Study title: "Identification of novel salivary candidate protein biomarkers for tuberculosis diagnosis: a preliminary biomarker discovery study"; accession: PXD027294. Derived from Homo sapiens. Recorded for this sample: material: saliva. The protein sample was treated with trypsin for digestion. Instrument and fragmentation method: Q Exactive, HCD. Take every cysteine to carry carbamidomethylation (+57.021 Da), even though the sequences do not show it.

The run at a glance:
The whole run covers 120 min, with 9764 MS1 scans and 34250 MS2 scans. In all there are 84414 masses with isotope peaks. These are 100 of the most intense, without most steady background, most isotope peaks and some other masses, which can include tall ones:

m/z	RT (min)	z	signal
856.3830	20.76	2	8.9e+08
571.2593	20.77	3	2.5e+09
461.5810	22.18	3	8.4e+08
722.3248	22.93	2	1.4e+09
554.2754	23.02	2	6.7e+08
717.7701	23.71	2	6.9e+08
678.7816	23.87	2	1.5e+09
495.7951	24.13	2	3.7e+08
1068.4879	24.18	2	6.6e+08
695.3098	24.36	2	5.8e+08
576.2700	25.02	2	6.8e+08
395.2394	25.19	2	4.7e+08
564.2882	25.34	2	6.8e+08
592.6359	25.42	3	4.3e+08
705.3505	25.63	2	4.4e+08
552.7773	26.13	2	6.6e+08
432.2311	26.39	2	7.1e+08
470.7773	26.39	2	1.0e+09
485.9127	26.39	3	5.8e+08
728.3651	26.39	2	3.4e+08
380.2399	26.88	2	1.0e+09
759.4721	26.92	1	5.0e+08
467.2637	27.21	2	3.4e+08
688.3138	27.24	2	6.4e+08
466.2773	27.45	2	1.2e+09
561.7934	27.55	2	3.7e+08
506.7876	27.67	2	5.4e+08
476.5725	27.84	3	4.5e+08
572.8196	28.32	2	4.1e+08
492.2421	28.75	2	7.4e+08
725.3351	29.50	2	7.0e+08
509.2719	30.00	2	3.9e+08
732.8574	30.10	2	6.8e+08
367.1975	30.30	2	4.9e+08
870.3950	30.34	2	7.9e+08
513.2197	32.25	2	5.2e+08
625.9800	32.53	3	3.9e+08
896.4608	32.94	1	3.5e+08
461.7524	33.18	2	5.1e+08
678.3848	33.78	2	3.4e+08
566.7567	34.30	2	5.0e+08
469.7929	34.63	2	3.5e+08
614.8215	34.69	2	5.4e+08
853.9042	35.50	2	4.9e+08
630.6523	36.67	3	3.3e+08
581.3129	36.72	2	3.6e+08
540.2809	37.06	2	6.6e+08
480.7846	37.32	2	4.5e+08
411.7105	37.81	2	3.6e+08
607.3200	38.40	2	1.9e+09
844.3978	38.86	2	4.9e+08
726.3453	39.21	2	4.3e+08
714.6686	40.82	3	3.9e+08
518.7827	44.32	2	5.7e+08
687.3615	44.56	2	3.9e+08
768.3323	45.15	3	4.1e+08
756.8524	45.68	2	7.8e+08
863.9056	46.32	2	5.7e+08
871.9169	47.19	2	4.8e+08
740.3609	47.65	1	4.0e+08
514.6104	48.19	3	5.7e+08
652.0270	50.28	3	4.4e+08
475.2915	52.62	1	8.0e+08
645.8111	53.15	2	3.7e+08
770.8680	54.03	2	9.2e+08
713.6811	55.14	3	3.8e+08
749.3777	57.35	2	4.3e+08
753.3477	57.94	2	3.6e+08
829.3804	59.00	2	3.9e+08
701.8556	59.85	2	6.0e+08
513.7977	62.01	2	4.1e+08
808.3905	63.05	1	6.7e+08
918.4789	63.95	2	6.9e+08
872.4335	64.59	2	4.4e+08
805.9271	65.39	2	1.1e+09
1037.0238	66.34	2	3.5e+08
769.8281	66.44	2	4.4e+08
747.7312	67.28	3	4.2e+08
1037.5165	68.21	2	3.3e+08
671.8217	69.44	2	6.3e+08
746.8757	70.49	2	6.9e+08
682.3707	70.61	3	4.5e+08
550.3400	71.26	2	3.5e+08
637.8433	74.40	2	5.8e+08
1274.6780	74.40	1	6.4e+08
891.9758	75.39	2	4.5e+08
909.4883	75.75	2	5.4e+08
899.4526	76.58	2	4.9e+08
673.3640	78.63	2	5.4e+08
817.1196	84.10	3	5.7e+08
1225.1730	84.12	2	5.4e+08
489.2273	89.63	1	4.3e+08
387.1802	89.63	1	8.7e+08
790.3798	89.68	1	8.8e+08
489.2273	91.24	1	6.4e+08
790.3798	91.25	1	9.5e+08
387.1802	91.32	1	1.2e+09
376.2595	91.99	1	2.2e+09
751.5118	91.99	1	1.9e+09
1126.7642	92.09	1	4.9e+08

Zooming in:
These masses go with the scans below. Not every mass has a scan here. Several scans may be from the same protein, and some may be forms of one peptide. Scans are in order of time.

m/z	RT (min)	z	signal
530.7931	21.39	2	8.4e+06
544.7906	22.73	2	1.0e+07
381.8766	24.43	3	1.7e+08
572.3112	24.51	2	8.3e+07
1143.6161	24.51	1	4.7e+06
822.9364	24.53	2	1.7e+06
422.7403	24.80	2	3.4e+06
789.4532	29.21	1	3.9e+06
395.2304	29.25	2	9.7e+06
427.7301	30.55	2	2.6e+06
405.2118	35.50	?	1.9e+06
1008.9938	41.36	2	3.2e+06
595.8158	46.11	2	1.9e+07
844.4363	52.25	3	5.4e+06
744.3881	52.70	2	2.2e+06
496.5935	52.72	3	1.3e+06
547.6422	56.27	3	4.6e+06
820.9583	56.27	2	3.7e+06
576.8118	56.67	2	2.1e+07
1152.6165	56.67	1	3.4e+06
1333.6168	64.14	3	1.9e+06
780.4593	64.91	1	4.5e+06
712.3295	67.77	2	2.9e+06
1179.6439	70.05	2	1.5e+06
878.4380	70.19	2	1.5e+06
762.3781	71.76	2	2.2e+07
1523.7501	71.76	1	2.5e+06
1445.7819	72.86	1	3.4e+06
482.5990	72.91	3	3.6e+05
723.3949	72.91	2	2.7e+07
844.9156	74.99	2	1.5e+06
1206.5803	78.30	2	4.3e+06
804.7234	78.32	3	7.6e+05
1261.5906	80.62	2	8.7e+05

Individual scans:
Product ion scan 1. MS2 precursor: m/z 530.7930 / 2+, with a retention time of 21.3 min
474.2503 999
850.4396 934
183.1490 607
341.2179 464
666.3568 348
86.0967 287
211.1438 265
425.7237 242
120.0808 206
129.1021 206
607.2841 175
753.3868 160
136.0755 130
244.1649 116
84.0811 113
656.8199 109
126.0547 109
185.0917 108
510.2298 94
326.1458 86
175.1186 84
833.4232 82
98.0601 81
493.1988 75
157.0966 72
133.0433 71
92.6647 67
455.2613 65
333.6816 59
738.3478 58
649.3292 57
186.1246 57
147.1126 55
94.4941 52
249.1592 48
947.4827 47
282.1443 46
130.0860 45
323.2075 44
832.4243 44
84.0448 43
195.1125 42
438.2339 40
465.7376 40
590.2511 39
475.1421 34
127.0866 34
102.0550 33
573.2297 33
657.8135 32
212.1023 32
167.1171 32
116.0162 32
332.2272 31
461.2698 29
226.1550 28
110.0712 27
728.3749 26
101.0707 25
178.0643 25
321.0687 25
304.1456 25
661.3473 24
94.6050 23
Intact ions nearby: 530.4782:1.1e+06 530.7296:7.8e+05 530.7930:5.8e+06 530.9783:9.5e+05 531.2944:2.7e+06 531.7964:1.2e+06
What each peak is: 84.08 -> imm K-NH3; 86.10 -> imm L/I; 129.10 -> y1-H2O; 130.09 -> y1-NH3; 147.11 -> y1; 157.10 -> internal PS-CO; 167.12 -> internal PP-CO; 183.15 -> a2; 185.09 -> internal PS; 195.11 -> internal PP; 211.14 -> b2; 212.10 -> internal PN; 226.16 -> y2-H2O; 244.16 -> y2; 282.14 -> internal PPS; 323.21 -> y3-H2O; 326.15 -> internal PNN; 333.68 -> y6^2+; 341.22 -> y3; 425.72 -> y8^2+; 438.23 -> y4-NH3; 455.26 -> y4; 465.74 -> y9-NH3^2+; 474.25 -> y9^2+; 510.23 -> internal PSPNN; 607.28 -> internal PPSPNN; 649.33 -> y6-NH3; 666.36 -> y6; 753.39 -> y7; 832.42 -> y8-H2O; 850.44 -> y8
Sequence: LPPSPNNPPK
Confidence: high, 99%
Alternative assignments: none found
Protein: Mucin-7 (MUC7, Q8TAX7)

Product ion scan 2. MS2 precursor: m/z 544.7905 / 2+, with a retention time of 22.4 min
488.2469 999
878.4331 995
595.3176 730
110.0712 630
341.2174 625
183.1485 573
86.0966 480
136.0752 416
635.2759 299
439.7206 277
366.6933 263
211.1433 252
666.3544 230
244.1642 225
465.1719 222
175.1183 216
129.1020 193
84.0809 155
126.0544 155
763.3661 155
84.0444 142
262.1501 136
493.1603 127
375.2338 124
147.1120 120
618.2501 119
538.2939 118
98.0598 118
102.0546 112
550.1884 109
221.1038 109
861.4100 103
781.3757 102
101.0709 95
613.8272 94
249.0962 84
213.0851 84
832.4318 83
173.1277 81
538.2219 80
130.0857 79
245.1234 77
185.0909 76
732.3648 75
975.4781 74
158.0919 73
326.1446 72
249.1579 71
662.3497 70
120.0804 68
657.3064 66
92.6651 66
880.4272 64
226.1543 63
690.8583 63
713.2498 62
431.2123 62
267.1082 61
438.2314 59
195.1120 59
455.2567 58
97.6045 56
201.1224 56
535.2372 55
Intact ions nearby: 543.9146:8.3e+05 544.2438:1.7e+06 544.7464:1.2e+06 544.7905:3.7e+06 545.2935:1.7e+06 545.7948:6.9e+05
Against scan 1, this peptide measures about 27.99 Da heavier. Shared peaks include scan 1's b2, y1, y2, y3, y4 and y6. Shifted by that mass, divided by the ion's charge: that scan's y7 to 781.38, y8 to 878.43, y8^2+ to 439.72, y9^2+ to 488.25.
What each peak is: 84.08 -> imm K-NH3; 86.10 -> imm L/I; 129.10 -> y1-H2O; 130.09 -> y1-NH3; 147.11 -> y1; 183.15 -> a2; 185.09 -> internal PS[+27.9949]-CO; 195.11 -> internal PP; 211.14 -> b2; 213.09 -> internal PS[+27.9949]; 226.15 -> y2-H2O; 244.16 -> y2; 326.14 -> internal PNN; 341.22 -> y3; 438.23 -> y4-NH3; 439.72 -> y8^2+; 455.26 -> y4; 488.25 -> y9^2+; 538.22 -> internal PS[+27.9949]PNN; 635.28 -> internal PPS[+27.9949]PNN; 666.35 -> y6; 763.37 -> y7-H2O; 781.38 -> y7; 861.41 -> y8-NH3; 878.43 -> y8; 975.48 -> y9
Sequence: LPPS[+27.9949]PNNPPK
Confidence: fairly high, 90%
Alternative assignments: none found
Protein: Mucin-7 (MUC7, Q8TAX7)

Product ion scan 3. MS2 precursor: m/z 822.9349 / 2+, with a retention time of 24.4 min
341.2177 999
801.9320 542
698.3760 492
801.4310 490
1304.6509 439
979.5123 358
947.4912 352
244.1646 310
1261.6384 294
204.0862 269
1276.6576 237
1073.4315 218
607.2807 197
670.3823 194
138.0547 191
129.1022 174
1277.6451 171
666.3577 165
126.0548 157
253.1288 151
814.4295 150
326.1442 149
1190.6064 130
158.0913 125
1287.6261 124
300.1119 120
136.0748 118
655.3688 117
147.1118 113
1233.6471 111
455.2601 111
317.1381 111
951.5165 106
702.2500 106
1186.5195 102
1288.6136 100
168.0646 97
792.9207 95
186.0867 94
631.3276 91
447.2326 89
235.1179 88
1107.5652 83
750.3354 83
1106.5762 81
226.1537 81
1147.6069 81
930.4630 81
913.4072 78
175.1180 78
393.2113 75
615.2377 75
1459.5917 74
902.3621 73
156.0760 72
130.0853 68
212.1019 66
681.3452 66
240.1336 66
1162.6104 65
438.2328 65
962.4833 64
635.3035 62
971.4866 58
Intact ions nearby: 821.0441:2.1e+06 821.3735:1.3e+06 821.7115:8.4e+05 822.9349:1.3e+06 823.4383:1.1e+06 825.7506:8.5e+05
Compared with scan 1, this peptide measures about 584.28 Da heavier. Shared peaks include that scan's y1, y2, y3, y4 and y6.
What each peak is: 129.10 -> y1-H2O; 130.09 -> y1-NH3; 147.11 -> y1; 212.10 -> internal PN; 226.15 -> y2-H2O; 244.16 -> y2; 300.11 -> b2-NH3; 317.14 -> b2; 326.14 -> internal PNN; 341.22 -> y3; 438.23 -> y4-NH3; 455.26 -> y4; 607.28 -> internal PPSPNN; 666.36 -> y6; 670.38 -> a5; 681.35 -> b5-NH3; 698.38 -> b5; 930.46 -> y9-NH3; 947.49 -> y9; 951.52 -> a8; 962.48 -> b8-NH3; 979.51 -> b8; 1162.61 -> a10; 1190.61 -> b10; 1276.66 -> a11; 1287.63 -> b11-NH3; 1304.65 -> b11
Sequence: CRPK[+43.0058]LPPSPNNPPK
Confidence: fairly high, 90%
Alternative assignments: none found
Protein: Mucin-7 (MUC7, Q8TAX7)

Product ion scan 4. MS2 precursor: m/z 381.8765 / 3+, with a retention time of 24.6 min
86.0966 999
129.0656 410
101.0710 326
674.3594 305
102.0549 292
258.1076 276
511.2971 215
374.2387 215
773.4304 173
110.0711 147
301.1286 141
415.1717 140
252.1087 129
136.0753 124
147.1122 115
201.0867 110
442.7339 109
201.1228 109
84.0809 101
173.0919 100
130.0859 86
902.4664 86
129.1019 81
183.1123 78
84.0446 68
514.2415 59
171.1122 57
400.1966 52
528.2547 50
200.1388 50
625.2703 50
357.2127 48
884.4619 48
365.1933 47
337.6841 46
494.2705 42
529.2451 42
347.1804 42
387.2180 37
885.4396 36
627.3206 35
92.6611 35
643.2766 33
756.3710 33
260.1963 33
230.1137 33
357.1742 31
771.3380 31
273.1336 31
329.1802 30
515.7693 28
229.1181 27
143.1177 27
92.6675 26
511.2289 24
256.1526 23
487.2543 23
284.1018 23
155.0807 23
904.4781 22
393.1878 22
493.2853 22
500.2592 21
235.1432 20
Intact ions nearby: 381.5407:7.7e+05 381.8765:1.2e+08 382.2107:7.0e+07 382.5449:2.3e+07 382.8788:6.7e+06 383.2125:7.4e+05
What each peak is: 84.04 -> imm E-H2O; 84.08 -> imm K-NH3; 86.10 -> imm L/I; 101.07 -> internal GA-CO; 102.05 -> imm E; 110.07 -> imm H; 129.07 -> internal GA; 129.10 -> y1-H2O; 130.09 -> y1-NH3; 136.08 -> imm Y; 143.12 -> a2; 147.11 -> y1; 171.11 -> b2; 173.09 -> internal AE-CO; 201.09 -> internal AE; 201.12 -> internal EV-CO; 229.12 -> internal EV; 252.11 -> internal HN; 256.15 -> y4^2+; 258.11 -> internal GAE; 260.20 -> y2; 273.13 -> internal YH-CO; 301.13 -> internal YH; 337.68 -> y5^2+; 357.17 -> internal GAEV; 357.21 -> y3-NH3; 365.19 -> internal HNL; 374.24 -> y3; 387.22 -> y6^2+; 400.20 -> internal VYH; 415.17 -> internal YHN; 442.73 -> y7-H2O^2+; 487.25 -> y8^2+; 493.29 -> y4-H2O; 494.27 -> y4-NH3; 511.30 -> y4; 514.24 -> internal VYHN; 515.77 -> y9^2+; 528.25 -> internal YHNL; 674.36 -> y5; 773.43 -> y6; 884.46 -> y7-H2O; 885.44 -> y7-NH3; 902.47 -> y7
Sequence: IGAEVYHNLK
Confidence: high, 99%
Alternative assignments: none found
Protein: Alpha-enolase (ENO1, P06733)

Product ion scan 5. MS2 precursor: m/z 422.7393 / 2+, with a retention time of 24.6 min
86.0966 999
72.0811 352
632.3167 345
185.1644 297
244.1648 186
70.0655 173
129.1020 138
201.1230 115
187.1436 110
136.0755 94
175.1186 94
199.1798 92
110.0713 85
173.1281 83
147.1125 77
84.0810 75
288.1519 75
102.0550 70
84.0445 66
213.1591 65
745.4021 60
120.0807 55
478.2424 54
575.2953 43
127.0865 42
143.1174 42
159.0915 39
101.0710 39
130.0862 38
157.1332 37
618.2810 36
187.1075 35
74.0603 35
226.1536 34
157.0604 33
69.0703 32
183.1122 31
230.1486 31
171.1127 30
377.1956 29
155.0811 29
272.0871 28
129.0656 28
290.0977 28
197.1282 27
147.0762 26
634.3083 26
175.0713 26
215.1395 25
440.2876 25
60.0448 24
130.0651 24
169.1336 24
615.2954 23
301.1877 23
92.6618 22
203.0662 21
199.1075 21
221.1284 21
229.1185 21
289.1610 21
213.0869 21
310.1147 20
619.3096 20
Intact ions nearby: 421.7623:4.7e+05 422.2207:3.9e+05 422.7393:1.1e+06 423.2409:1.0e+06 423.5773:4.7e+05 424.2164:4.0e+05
What each peak is: 70.07 -> imm P; 72.08 -> imm V; 74.06 -> imm T; 86.10 -> imm L/I; 127.09 -> internal GP-CO; 143.12 -> internal LG-CO; 155.08 -> internal GP; 171.11 -> internal LG; 175.12 -> y1; 185.16 -> a2; 199.11 -> internal PT; 213.16 -> b2; 288.15 -> y5^2+; 377.20 -> y3; 478.24 -> y4; 575.30 -> y5; 615.30 -> y6-NH3; 632.32 -> y6; 745.40 -> y7
Sequence: VLGPTAMR
Confidence: high, 99%
Alternative assignments: none found
Protein: Myeloperoxidase (MPO, P05164)

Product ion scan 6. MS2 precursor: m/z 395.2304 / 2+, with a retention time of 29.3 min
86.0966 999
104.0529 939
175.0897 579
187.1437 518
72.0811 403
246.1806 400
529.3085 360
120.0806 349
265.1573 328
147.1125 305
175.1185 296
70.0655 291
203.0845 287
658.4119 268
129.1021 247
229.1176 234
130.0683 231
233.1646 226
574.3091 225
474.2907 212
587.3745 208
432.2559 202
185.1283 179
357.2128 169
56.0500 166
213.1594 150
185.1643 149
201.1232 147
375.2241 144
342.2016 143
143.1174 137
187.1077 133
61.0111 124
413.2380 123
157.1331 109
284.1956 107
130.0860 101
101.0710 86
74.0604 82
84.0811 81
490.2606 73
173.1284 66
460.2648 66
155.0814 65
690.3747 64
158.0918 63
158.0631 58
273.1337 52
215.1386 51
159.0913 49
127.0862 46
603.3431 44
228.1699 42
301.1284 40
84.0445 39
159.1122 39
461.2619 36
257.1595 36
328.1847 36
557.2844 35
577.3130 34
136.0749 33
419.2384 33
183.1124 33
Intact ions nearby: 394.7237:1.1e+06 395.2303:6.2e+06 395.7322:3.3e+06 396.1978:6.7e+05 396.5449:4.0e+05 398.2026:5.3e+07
What each peak is: 72.08 -> imm V; 84.04 -> imm E-H2O; 84.08 -> imm K-NH3; 86.10 -> imm L/I; 104.05 -> imm M; 129.10 -> y1-H2O; 130.09 -> y1-NH3; 147.11 -> y1; 157.13 -> internal AI-CO; 175.09 -> a2; 185.13 -> internal AI; 185.16 -> internal IV-CO; 201.12 -> internal VE-CO; 203.08 -> b2; 213.16 -> internal IV; 228.17 -> y2-H2O; 229.12 -> internal VE; 246.18 -> y2; 284.20 -> internal AIV; 328.18 -> internal VEV; 342.20 -> internal IVE; 357.21 -> y3-H2O; 375.22 -> y3; 413.24 -> internal AIVE; 474.29 -> y4; 587.37 -> y5; 658.41 -> y6
Sequence: MAIVEVK
Confidence: high, 99%
Alternative assignments: none found
Protein: Alpha-2-macroglobulin-like protein 1 (A2ML1, A8K2U0)

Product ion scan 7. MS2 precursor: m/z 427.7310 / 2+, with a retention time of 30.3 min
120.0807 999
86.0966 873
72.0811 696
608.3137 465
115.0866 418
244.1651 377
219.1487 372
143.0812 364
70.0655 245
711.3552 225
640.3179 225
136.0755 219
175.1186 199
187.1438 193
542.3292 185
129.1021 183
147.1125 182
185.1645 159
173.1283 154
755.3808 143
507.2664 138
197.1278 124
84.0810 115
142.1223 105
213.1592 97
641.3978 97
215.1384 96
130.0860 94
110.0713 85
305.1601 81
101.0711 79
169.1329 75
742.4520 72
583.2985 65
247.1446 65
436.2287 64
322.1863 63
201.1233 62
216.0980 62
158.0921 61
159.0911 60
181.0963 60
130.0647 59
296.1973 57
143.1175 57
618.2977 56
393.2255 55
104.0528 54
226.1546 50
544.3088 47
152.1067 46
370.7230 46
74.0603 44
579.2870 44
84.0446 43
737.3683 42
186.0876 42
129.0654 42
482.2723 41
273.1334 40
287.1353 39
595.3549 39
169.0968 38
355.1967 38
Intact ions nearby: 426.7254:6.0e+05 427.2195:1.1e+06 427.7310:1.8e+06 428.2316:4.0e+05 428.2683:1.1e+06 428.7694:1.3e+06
What each peak is: 72.08 -> imm V; 74.06 -> imm T; 120.08 -> imm F; 158.09 -> y1-NH3; 175.12 -> y1; 219.15 -> a2; 247.14 -> b2; 287.14 -> internal TNA; 305.16 -> y2-NH3; 322.19 -> y2; 393.23 -> y3; 507.27 -> y4; 608.31 -> y5; 737.37 -> y6-H2O; 755.38 -> y6
Sequence: VFTNAFR
Confidence: high, 99%
Alternative assignments: none found
Protein: Myeloperoxidase (MPO, P05164)

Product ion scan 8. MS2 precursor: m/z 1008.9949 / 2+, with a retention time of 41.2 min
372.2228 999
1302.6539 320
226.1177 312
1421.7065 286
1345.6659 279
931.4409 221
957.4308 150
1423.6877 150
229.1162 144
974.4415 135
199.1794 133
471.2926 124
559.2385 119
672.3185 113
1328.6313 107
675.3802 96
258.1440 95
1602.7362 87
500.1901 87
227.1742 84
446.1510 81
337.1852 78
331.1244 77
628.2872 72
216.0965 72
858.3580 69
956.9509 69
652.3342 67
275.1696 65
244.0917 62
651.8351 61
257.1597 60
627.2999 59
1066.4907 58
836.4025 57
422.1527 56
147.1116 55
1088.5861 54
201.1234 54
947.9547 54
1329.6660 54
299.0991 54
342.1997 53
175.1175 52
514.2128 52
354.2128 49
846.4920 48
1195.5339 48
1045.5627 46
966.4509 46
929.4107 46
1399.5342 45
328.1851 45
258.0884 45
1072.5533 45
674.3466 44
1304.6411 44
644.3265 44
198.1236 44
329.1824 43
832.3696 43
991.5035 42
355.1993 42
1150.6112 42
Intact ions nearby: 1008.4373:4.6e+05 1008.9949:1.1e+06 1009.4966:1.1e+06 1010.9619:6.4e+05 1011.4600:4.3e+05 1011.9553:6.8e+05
What each peak is: 147.11 -> y1; 199.18 -> a2; 227.17 -> b2; 257.16 -> y2-H2O; 258.14 -> y2-NH3; 275.17 -> y2; 331.12 -> internal SNE; 342.20 -> b3; 354.21 -> y3-H2O; 355.20 -> y3-NH3; 372.22 -> y3; 446.15 -> internal DSNE; 471.29 -> y4; 500.19 -> internal PCGGQ; 644.33 -> a6; 672.32 -> b6; 675.38 -> y6; 846.49 -> y7; 929.41 -> b8; 1088.59 -> y10; 1328.63 -> y12-NH3; 1345.67 -> y12
Sequence: ILDSNEPCGGQK[+43.0058]GFVPQK
Confidence: fairly high, 90%
Alternative assignments: none found
Protein: Alpha-2-macroglobulin-like protein 1 (A2ML1, A8K2U0)

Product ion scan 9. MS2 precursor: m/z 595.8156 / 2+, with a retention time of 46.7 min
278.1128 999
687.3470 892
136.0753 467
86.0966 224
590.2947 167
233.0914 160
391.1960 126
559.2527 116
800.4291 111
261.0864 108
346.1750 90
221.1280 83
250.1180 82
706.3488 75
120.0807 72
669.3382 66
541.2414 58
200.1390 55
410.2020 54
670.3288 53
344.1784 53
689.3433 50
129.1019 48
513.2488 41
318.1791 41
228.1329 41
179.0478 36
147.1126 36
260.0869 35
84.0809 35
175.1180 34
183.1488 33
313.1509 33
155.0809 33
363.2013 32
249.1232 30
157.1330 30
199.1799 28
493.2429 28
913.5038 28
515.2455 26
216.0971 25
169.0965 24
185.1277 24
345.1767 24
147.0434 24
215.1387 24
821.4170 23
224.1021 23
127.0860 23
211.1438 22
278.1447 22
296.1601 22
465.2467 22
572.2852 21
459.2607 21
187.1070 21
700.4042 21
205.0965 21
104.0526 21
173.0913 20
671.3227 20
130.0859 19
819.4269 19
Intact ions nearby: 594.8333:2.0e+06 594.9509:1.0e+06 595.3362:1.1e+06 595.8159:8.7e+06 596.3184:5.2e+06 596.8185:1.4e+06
What each peak is: 84.08 -> imm K-NH3; 86.10 -> imm L/I; 104.05 -> imm M; 129.10 -> y1-H2O; 130.09 -> y1-NH3; 136.08 -> imm Y; 147.11 -> y1; 183.15 -> internal LP-CO; 200.14 -> internal NI-CO; 211.14 -> internal LP; 216.10 -> internal TN; 228.13 -> internal NI; 250.12 -> a2; 261.09 -> b2-NH3; 278.11 -> b2; 296.16 -> internal PPT; 313.15 -> internal PTN; 344.18 -> y6^2+; 363.20 -> a3; 391.20 -> b3; 410.20 -> internal PPTN; 493.24 -> y4; 541.24 -> internal PPTNM; 572.29 -> y5-H2O; 590.29 -> y5; 669.34 -> y6-H2O; 687.35 -> y6; 800.43 -> y7
Sequence: YNILPPTNMK
Confidence: high, 99%
Alternative assignments: none found
Protein: Alpha-2-macroglobulin-like protein 1 (A2ML1, A8K2U0)

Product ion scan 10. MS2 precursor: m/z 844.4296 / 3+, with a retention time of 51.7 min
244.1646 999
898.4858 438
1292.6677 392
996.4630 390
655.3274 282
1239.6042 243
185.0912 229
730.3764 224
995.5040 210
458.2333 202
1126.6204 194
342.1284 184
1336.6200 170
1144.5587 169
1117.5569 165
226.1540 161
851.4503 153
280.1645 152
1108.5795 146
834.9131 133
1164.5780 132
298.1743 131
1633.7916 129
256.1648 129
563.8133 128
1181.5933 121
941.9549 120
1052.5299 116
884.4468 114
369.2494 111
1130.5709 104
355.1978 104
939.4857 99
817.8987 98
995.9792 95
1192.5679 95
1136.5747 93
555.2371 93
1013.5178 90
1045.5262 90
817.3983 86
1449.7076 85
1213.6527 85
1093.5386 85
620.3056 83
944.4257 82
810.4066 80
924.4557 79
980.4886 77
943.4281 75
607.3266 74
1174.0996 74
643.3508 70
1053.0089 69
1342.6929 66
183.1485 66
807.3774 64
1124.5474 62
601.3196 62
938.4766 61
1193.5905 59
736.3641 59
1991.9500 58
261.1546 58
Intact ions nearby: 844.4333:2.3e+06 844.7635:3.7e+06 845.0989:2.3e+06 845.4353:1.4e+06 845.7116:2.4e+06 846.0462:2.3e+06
What each peak is: 185.09 -> b2; 226.15 -> y2-H2O; 244.16 -> y2; 280.16 -> b3-H2O; 298.17 -> b3; 342.13 -> internal PED; 355.20 -> b4; 601.32 -> y5; 620.31 -> y11^2+; 655.33 -> internal PSLLED; 810.41 -> b8; 817.40 -> b15^2+; 817.90 -> b15^2+ iso1; 898.49 -> y8; 939.49 -> y16^2+; 995.50 -> y9-H2O; 1013.52 -> y9; 1045.53 -> y18^2+; 1093.54 -> b10; 1117.56 -> y20^2+; 1124.55 -> y10-H2O; 1136.57 -> a11; 1144.56 -> b21^2+; 1164.58 -> b11; 1174.10 -> y21^2+; 1239.60 -> y11; 1292.67 -> b12; 1633.79 -> b15
Sequence: SPLGSPDRPWAKPEDPSLLEDPK
Confidence: high, 99%
Alternative assignments: none found
Protein: Aldo-keto reductase family 1 member B10 (AKR1B10, O60218) (or a close relative)

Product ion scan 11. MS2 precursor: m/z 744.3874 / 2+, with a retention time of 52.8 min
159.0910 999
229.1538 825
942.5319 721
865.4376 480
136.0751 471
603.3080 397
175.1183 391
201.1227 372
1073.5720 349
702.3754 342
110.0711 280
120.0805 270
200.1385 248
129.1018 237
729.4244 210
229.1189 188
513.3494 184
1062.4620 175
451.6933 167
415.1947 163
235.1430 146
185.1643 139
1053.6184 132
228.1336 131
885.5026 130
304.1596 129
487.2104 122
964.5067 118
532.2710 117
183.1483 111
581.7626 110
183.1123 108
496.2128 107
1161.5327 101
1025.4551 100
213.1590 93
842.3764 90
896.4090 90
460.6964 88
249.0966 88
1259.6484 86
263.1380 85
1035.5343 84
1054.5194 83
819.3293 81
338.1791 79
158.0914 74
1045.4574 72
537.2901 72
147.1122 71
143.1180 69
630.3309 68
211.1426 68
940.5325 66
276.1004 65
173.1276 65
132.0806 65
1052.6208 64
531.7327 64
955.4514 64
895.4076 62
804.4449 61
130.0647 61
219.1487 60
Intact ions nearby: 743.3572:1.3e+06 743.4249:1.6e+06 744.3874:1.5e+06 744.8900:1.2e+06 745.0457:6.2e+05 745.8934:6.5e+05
What each peak is: 158.09 -> y1-NH3; 159.09 -> imm W; 175.12 -> y1; 201.12 -> a2; 229.12 -> b2; 415.19 -> b3; 513.35 -> y4; 537.29 -> y10^2+; 630.33 -> y11^2+; 729.42 -> y6; 885.50 -> y8; 942.53 -> y9; 1073.57 -> y10; 1259.65 -> y11
Sequence: DIWMGGVSEPLKR
Confidence: high, 99%
Alternative assignments: none found
Protein: Myeloperoxidase (MPO, P05164)

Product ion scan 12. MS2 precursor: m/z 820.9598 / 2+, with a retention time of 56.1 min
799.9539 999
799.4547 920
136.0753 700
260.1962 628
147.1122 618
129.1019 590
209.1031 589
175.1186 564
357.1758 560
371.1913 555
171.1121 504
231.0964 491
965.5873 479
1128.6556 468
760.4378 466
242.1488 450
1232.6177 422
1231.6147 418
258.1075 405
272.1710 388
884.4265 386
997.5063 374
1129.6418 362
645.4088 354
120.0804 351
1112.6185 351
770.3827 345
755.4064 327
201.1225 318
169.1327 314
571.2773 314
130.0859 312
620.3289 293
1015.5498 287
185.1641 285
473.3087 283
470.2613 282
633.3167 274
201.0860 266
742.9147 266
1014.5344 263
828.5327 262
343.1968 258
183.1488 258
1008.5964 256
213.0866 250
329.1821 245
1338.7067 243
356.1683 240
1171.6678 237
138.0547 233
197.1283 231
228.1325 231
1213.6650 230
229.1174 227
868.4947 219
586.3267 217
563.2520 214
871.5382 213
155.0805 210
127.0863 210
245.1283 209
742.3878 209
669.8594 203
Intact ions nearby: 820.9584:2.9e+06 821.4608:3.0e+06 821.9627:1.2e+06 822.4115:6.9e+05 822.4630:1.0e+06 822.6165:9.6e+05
Compared with scan 4, this peptide measures about 497.30 Da heavier. The peaks in common include that scan's b2, y1 and y2. Shifted by that mass, divided by the ion's charge: that scan's y3 to 871.54 (y7 here), y4 to 1008.60 (y8 here), y5 to 1171.67 (y9 here), y5^2+ to 586.33 (y9^2+ here).
What each peak is: 129.10 -> y1-H2O; 130.09 -> y1-NH3; 136.08 -> imm Y; 147.11 -> y1; 171.11 -> b2; 242.15 -> b3; 258.11 -> internal GAE; 260.20 -> y2; 343.20 -> a4; 357.18 -> internal GAEV; 371.19 -> b4; 470.26 -> b5; 473.31 -> y4; 586.33 -> y9^2+; 633.32 -> b6; 742.39 -> a7; 755.41 -> y13-H2O^2+; 770.38 -> b7; 871.54 -> y7; 884.43 -> b8; 997.51 -> b9; 1008.60 -> y8; 1171.67 -> y9
Sequence: IGAEVYHNLK[+43.0058]NVIK
Confidence: fairly high, 90%
Alternative assignments: none found
Protein: Alpha-enolase (ENO1, P06733)

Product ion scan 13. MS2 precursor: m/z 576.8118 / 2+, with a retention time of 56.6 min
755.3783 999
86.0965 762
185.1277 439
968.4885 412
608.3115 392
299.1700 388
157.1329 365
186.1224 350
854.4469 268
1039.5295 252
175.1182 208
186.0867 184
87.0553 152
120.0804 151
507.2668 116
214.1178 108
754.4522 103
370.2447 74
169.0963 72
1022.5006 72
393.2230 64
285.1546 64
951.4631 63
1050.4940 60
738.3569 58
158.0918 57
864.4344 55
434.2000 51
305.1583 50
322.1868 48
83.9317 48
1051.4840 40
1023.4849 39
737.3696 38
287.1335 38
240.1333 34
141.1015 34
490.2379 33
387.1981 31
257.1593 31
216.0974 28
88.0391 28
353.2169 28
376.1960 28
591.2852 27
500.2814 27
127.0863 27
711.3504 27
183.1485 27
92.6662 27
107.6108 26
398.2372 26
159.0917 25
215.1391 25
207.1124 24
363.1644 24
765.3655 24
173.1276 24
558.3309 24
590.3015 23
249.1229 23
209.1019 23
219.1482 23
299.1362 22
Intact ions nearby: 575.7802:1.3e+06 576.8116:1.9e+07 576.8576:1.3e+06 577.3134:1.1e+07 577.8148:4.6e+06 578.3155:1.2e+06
Relative to scan 7, the neutral mass is about 298.16 Da heavier. The peaks in common include scan 7's y1, y2, y3, y4, y5 and y6.
What each peak is: 86.10 -> imm L/I; 87.06 -> imm N; 120.08 -> imm F; 157.13 -> a2; 158.09 -> y1-NH3; 175.12 -> y1; 185.13 -> b2; 186.09 -> internal AN; 186.12 -> internal NV-CO; 214.12 -> internal NV; 216.10 -> internal TN; 249.12 -> internal FT; 285.15 -> internal ANV; 287.13 -> internal TNA; 299.17 -> b3; 305.16 -> y2-NH3; 322.19 -> y2; 363.16 -> internal FTN; 370.24 -> a4; 376.20 -> y3-NH3; 393.22 -> y3; 398.24 -> b4; 434.20 -> internal FTNA; 490.24 -> y4-NH3; 507.27 -> y4; 590.30 -> y5-H2O; 591.29 -> y5-NH3; 608.31 -> y5; 737.37 -> y6-H2O; 738.36 -> y6-NH3; 755.38 -> y6; 854.45 -> y7; 951.46 -> y8-NH3; 968.49 -> y8; 1022.50 -> y9-NH3; 1039.53 -> y9
Sequence: IANVFTNAFR
Confidence: high, 99%
Alternative assignments: none found
Protein: Myeloperoxidase (MPO, P05164)

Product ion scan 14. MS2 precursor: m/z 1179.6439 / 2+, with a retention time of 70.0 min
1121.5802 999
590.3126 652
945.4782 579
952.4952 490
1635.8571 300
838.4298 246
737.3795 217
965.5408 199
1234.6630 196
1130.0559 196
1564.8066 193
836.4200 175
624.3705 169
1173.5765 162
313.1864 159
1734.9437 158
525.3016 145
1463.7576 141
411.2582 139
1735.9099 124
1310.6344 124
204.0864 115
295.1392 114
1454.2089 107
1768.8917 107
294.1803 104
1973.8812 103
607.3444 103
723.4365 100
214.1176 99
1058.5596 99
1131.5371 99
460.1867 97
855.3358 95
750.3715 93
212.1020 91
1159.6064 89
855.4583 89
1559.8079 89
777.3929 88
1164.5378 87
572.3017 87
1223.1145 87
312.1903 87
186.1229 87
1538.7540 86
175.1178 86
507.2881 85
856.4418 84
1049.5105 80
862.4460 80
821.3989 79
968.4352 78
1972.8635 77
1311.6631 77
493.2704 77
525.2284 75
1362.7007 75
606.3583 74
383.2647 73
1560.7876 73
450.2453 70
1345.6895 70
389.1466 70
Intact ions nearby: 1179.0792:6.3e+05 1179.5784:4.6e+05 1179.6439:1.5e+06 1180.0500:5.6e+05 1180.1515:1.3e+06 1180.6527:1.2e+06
What each peak is: 186.12 -> internal VN-CO; 212.10 -> internal NP; 214.12 -> internal VN; 294.18 -> internal PTL-H2O; 312.19 -> internal PTL; 313.19 -> b3; 411.26 -> internal PTLV; 572.30 -> y6-H2O; 590.31 -> y6; 606.36 -> b6-H2O; 607.34 -> b6-NH3; 624.37 -> b6; 723.44 -> b7; 737.38 -> y7; 821.40 -> y8-NH3; 838.43 -> y8; 1121.58 -> y11; 1234.66 -> y12; 1345.69 -> y13-NH3; 1463.76 -> y14; 1564.81 -> y15; 1635.86 -> y16
Sequence: VVNPTLVATTQIPSVTFPSASTK
Confidence: high, 99%
Alternative assignments: none found
Protein: Mucin-7 (MUC7, Q8TAX7)

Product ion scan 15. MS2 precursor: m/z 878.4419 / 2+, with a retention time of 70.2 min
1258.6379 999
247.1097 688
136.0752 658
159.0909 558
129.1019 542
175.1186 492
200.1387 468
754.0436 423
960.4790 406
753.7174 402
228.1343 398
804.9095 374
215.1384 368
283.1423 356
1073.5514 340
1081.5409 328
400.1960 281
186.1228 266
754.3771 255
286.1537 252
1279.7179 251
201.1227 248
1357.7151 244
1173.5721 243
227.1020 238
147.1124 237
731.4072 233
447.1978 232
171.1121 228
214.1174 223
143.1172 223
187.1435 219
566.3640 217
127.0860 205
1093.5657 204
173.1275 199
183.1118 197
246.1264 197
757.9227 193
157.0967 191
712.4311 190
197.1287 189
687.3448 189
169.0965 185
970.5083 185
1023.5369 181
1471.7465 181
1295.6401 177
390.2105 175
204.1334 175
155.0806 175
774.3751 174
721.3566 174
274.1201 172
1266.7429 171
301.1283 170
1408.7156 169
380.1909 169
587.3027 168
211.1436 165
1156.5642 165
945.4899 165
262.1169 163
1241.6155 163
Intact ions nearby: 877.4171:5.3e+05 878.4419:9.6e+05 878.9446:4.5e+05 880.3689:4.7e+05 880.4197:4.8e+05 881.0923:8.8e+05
What each peak is: 187.14 -> a2; 197.13 -> b2-H2O; 215.14 -> b2; 247.11 -> y2; 1023.54 -> b10; 1295.64 -> b14; 1408.72 -> b15
Sequence: TLADHLGMIAGGTGITPM
Confidence: medium, 70%
Alternative assignments: none found
Protein: NADH-cytochrome b5 reductase 2 (CYB5R2, Q6BCY4), if the peptide is right

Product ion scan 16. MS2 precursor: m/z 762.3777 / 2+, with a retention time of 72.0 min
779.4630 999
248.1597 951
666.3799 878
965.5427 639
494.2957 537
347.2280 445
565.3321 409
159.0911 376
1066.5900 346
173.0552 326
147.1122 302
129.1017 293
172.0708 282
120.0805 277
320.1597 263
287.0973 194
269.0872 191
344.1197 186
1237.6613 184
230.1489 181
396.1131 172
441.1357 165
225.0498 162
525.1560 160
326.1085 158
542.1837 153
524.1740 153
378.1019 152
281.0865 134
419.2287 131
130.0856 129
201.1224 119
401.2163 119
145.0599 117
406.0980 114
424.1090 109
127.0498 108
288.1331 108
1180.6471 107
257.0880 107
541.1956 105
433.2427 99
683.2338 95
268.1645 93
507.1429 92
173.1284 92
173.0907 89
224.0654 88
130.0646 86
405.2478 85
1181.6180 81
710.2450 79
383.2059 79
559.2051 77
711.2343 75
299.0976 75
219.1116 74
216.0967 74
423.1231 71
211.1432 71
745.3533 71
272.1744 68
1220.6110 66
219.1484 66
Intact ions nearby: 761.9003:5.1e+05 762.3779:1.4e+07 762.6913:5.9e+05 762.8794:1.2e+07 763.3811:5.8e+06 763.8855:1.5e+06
What each peak is: 120.08 -> imm F; 129.10 -> y1-H2O; 130.09 -> y1-NH3; 145.06 -> a2; 147.11 -> y1; 159.09 -> imm W; 172.07 -> internal GN; 173.06 -> b2; 173.09 -> internal TA; 173.13 -> internal VT-CO; 201.12 -> internal VT; 216.10 -> internal NT; 219.11 -> internal AF; 230.15 -> y2-H2O; 248.16 -> y2; 269.09 -> b3-H2O; 287.10 -> b3; 288.13 -> internal TW; 320.16 -> internal TAF; 326.11 -> b4-H2O; 344.12 -> b4; 347.23 -> y3; 383.21 -> internal TWL-H2O; 401.22 -> internal TWL; 419.23 -> internal TAFV; 433.24 -> internal LTAF; 441.14 -> b5-NH3; 494.30 -> y4; 541.20 -> b6-H2O; 542.18 -> b6-NH3; 559.21 -> b6; 565.33 -> y5; 666.38 -> y6; 779.46 -> y7; 965.54 -> y8; 1066.59 -> y9; 1237.66 -> y11
Sequence: DGNGNTWLTAFVTK
Confidence: high, 99%
Alternative assignments: none found
Protein: Alpha-2-macroglobulin-like protein 1 (A2ML1, A8K2U0)

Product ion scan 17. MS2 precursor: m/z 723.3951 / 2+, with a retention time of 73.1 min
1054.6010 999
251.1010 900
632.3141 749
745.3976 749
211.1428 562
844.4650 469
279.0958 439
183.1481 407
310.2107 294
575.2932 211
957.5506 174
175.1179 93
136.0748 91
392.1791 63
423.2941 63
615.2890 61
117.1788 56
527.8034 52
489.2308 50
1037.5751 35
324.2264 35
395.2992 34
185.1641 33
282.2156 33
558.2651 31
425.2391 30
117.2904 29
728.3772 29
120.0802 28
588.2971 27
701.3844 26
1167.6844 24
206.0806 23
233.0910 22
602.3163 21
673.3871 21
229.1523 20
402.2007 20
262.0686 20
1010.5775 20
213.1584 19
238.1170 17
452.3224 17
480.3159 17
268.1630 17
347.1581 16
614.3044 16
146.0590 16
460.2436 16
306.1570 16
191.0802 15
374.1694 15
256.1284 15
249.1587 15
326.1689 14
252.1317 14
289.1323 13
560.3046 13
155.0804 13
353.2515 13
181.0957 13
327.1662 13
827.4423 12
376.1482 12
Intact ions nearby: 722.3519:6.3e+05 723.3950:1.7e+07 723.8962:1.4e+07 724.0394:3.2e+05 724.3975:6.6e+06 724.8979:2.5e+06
Against scan 5, this peptide measures about 601.31 Da heavier. Shared peaks include scan 5's y1, y5, y6 and y7.
What each peak is: 136.07 -> imm Y; 155.08 -> internal GP; 175.12 -> y1; 183.15 -> internal LP-CO; 185.16 -> internal LV-CO; 211.14 -> internal LP; 213.16 -> internal LV; 238.12 -> internal GPT-H2O; 251.10 -> a2; 256.13 -> internal GPT; 268.16 -> internal LGP; 279.10 -> b2; 289.13 -> y2-NH3; 306.16 -> y2; 310.21 -> internal PLV; 324.23 -> internal LPL; 327.17 -> internal GPTA; 374.17 -> b3-H2O; 392.18 -> b3; 423.29 -> internal LPLV; 480.32 -> internal PLVLG; 489.23 -> b4; 527.80 -> y10^2+; 558.27 -> y5-NH3; 575.29 -> y5; 602.32 -> b5; 614.30 -> y6-H2O; 615.29 -> y6-NH3; 632.31 -> y6; 673.39 -> a6; 701.38 -> b6; 728.38 -> y7-NH3; 745.40 -> y7; 827.44 -> y8-NH3; 844.47 -> y8; 957.55 -> y9; 1037.58 -> y10-NH3; 1054.60 -> y10; 1167.68 -> y11
Sequence: DYLPLVLGPTAMR
Confidence: high, 99%
Alternative assignments: none found
Protein: Myeloperoxidase (MPO, P05164)

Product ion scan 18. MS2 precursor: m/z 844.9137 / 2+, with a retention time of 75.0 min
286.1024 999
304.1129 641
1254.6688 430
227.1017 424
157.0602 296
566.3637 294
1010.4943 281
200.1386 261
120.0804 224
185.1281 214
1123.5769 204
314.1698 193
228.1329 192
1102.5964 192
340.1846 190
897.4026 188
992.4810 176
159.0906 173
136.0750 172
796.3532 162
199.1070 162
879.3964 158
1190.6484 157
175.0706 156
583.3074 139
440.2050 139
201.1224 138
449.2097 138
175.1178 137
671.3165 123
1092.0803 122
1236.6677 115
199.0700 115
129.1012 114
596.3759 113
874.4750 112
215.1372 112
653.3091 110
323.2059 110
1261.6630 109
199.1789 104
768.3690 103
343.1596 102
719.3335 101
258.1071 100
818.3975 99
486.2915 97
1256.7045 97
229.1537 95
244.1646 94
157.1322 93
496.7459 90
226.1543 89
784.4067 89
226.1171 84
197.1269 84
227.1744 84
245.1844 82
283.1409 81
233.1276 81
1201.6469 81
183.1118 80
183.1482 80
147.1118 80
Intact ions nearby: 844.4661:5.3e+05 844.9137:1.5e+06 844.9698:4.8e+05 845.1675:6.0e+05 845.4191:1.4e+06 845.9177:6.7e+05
What each peak is: 157.06 -> b2-H2O; 175.07 -> b2; 227.17 -> y2-H2O; 245.18 -> y2; 286.10 -> b3-H2O; 304.11 -> b3; 340.18 -> internal PEL; 596.38 -> y5; 1236.67 -> y11-H2O; 1254.67 -> y11
Sequence: SSEMPELTSMHTLLL
Confidence: medium, 80%
Alternative assignments: none found
Protein: Myeloperoxidase (MPO, P05164), if the peptide is right

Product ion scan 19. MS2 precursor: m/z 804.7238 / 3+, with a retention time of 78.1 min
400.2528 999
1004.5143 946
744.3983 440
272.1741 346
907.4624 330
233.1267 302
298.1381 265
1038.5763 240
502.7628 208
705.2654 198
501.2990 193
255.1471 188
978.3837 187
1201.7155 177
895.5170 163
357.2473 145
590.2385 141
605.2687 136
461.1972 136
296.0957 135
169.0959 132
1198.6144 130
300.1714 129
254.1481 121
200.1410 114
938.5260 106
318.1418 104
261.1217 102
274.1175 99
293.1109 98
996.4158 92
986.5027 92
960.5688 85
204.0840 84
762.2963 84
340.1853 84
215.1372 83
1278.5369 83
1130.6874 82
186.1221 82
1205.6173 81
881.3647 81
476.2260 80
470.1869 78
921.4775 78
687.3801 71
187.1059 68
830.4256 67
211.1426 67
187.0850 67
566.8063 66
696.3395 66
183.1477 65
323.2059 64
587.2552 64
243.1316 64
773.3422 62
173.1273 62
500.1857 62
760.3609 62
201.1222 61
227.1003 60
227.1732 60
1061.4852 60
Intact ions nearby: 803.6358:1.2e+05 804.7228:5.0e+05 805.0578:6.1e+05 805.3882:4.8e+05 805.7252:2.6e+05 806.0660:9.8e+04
What each peak is: 169.10 -> internal PA; 173.13 -> internal SL-CO; 183.15 -> internal LP-CO; 201.12 -> internal SL; 211.14 -> internal LP; 233.13 -> internal PY-CO; 254.15 -> internal PGV; 261.12 -> internal PY; 272.17 -> a2; 293.11 -> internal EY; 298.14 -> internal PAE; 300.17 -> b2; 318.14 -> internal PYG; 400.25 -> y4; 461.20 -> internal PAEY; 501.30 -> y5; 502.76 -> y9^2+; 590.24 -> internal PAEYE; 605.27 -> internal PYGWT; 687.38 -> y6; 705.27 -> internal PAEYED; 744.40 -> y7; 760.36 -> b6; 907.46 -> y8; 986.50 -> y9-H2O; 1004.51 -> y9
Sequence: WLPAEYEDGFSLPYGWTPGVK
Confidence: fairly high, 90%
Alternative assignments: none found
Protein: Myeloperoxidase (MPO, P05164)

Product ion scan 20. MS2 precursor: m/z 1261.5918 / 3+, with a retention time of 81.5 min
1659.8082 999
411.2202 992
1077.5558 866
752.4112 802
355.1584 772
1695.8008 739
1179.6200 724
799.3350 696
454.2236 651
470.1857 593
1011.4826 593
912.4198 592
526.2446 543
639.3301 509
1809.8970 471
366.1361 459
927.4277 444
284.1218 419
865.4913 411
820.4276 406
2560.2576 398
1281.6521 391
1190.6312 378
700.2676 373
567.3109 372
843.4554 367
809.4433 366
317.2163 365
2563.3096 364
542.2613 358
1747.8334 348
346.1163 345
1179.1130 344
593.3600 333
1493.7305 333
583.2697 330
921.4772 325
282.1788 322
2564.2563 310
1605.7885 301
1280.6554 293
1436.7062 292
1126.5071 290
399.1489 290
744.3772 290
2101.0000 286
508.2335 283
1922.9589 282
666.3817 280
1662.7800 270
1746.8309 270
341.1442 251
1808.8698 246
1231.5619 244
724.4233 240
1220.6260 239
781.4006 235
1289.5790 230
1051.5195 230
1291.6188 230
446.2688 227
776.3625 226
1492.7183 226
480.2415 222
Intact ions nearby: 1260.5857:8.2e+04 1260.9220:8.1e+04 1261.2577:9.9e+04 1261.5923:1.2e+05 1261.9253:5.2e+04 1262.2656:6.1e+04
What each peak is: 284.12 -> internal DPA; 317.22 -> y3; 341.14 -> internal PDQ; 346.12 -> b3; 355.16 -> internal PQE; 399.15 -> internal DPAD; 454.22 -> internal PQEV; 470.19 -> internal PDQE; 567.31 -> internal PQEVL; 583.27 -> internal PDQEI; 593.36 -> y5; 666.38 -> internal PQEVLV; 700.27 -> b6; 799.34 -> b7; 843.46 -> y7; 912.42 -> b8; 1011.48 -> b9; 1077.56 -> y9; 1126.51 -> b10; 1190.63 -> y10; 1289.58 -> b11; 1605.79 -> y28^2+; 1659.81 -> y14; 1746.83 -> y15; 1747.83 -> y15 iso1; 2101.00 -> y19
Sequence: CGQPQEVLVDYYIDPADASPDQEISFSYYLIGK with an M+2 precursor
Confidence: high, 99%
Alternative assignments: none found
Protein: Alpha-2-macroglobulin-like protein 1 (A2ML1, A8K2U0)

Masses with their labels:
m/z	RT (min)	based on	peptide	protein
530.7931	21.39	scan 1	LPPSPNNPPK	MUC7
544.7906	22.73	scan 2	LPPS[+27.9949]PNNPPK	MUC7
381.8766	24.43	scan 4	IGAEVYHNLK	ENO1
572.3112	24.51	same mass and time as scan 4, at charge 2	IGAEVYHNLK	ENO1
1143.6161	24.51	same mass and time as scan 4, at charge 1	IGAEVYHNLK	ENO1
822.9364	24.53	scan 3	CRPK[+43.0058]LPPSPNNPPK	MUC7
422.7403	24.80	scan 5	VLGPTAMR	MPO
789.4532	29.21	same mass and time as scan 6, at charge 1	MAIVEVK	A2ML1
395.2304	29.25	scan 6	MAIVEVK	A2ML1
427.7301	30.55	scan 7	VFTNAFR	MPO
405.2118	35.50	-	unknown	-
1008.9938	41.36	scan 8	ILDSNEPCGGQK[+43.0058]GFVPQK	A2ML1
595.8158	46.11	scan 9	YNILPPTNMK	A2ML1
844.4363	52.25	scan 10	SPLGSPDRPWAKPEDPSLLEDPK	AKR1B10 (or a close relative)
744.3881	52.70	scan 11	DIWMGGVSEPLKR	MPO
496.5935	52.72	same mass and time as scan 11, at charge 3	DIWMGGVSEPLKR	MPO
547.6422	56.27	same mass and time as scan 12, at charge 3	IGAEVYHNLK[+43.0058]NVIK	ENO1
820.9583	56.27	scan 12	IGAEVYHNLK[+43.0058]NVIK	ENO1
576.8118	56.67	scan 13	IANVFTNAFR	MPO
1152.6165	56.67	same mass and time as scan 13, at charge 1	IANVFTNAFR	MPO
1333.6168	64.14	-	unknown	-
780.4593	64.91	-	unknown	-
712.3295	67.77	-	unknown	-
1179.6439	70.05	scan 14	VVNPTLVATTQIPSVTFPSASTK	MUC7
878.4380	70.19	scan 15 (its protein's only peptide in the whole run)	TLADHLGMIAGGTGITPM (uncertain)	CYB5R2, if the peptide is right (rests on one peptide)
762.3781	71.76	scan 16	DGNGNTWLTAFVTK	A2ML1
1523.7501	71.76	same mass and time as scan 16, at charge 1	DGNGNTWLTAFVTK	A2ML1
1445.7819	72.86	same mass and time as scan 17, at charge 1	DYLPLVLGPTAMR	MPO
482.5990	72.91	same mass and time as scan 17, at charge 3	DYLPLVLGPTAMR	MPO
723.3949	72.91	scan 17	DYLPLVLGPTAMR	MPO
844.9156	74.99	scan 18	SSEMPELTSMHTLLL (uncertain)	MPO, if the peptide is right
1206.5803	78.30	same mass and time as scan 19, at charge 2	WLPAEYEDGFSLPYGWTPGVK	MPO
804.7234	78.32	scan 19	WLPAEYEDGFSLPYGWTPGVK	MPO
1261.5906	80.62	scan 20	CGQPQEVLVDYYIDPADASPDQEISFSYYLIGK with an M+2 precursor	A2ML1

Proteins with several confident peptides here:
- Scans 1, 2, 3 and 14: 3 peptides of Mucin-7 (MUC7, Q8TAX7). These scans cover residues 70-83 and 100-122 of its 377 residues.
- Scans 4 and 12: 2 peptides of Alpha-enolase (ENO1, P06733). These scans cover residues 184-197 of its 434 residues.
- Scans 5, 7, 11, 13, 17 and 19: 6 peptides of Myeloperoxidase (MPO, P05164). These scans cover residues 198-218, 461-473, 490-499 and 641-653 of its 745 residues. Scan 18 may belong here too.
- Scans 6, 8, 9, 16 and 20: 5 peptides of Alpha-2-macroglobulin-like protein 1 (A2ML1, A8K2U0). These scans cover residues 464-496, 874-891, 1030-1043, 1316-1325 and 1364-1370 of its 1454 residues.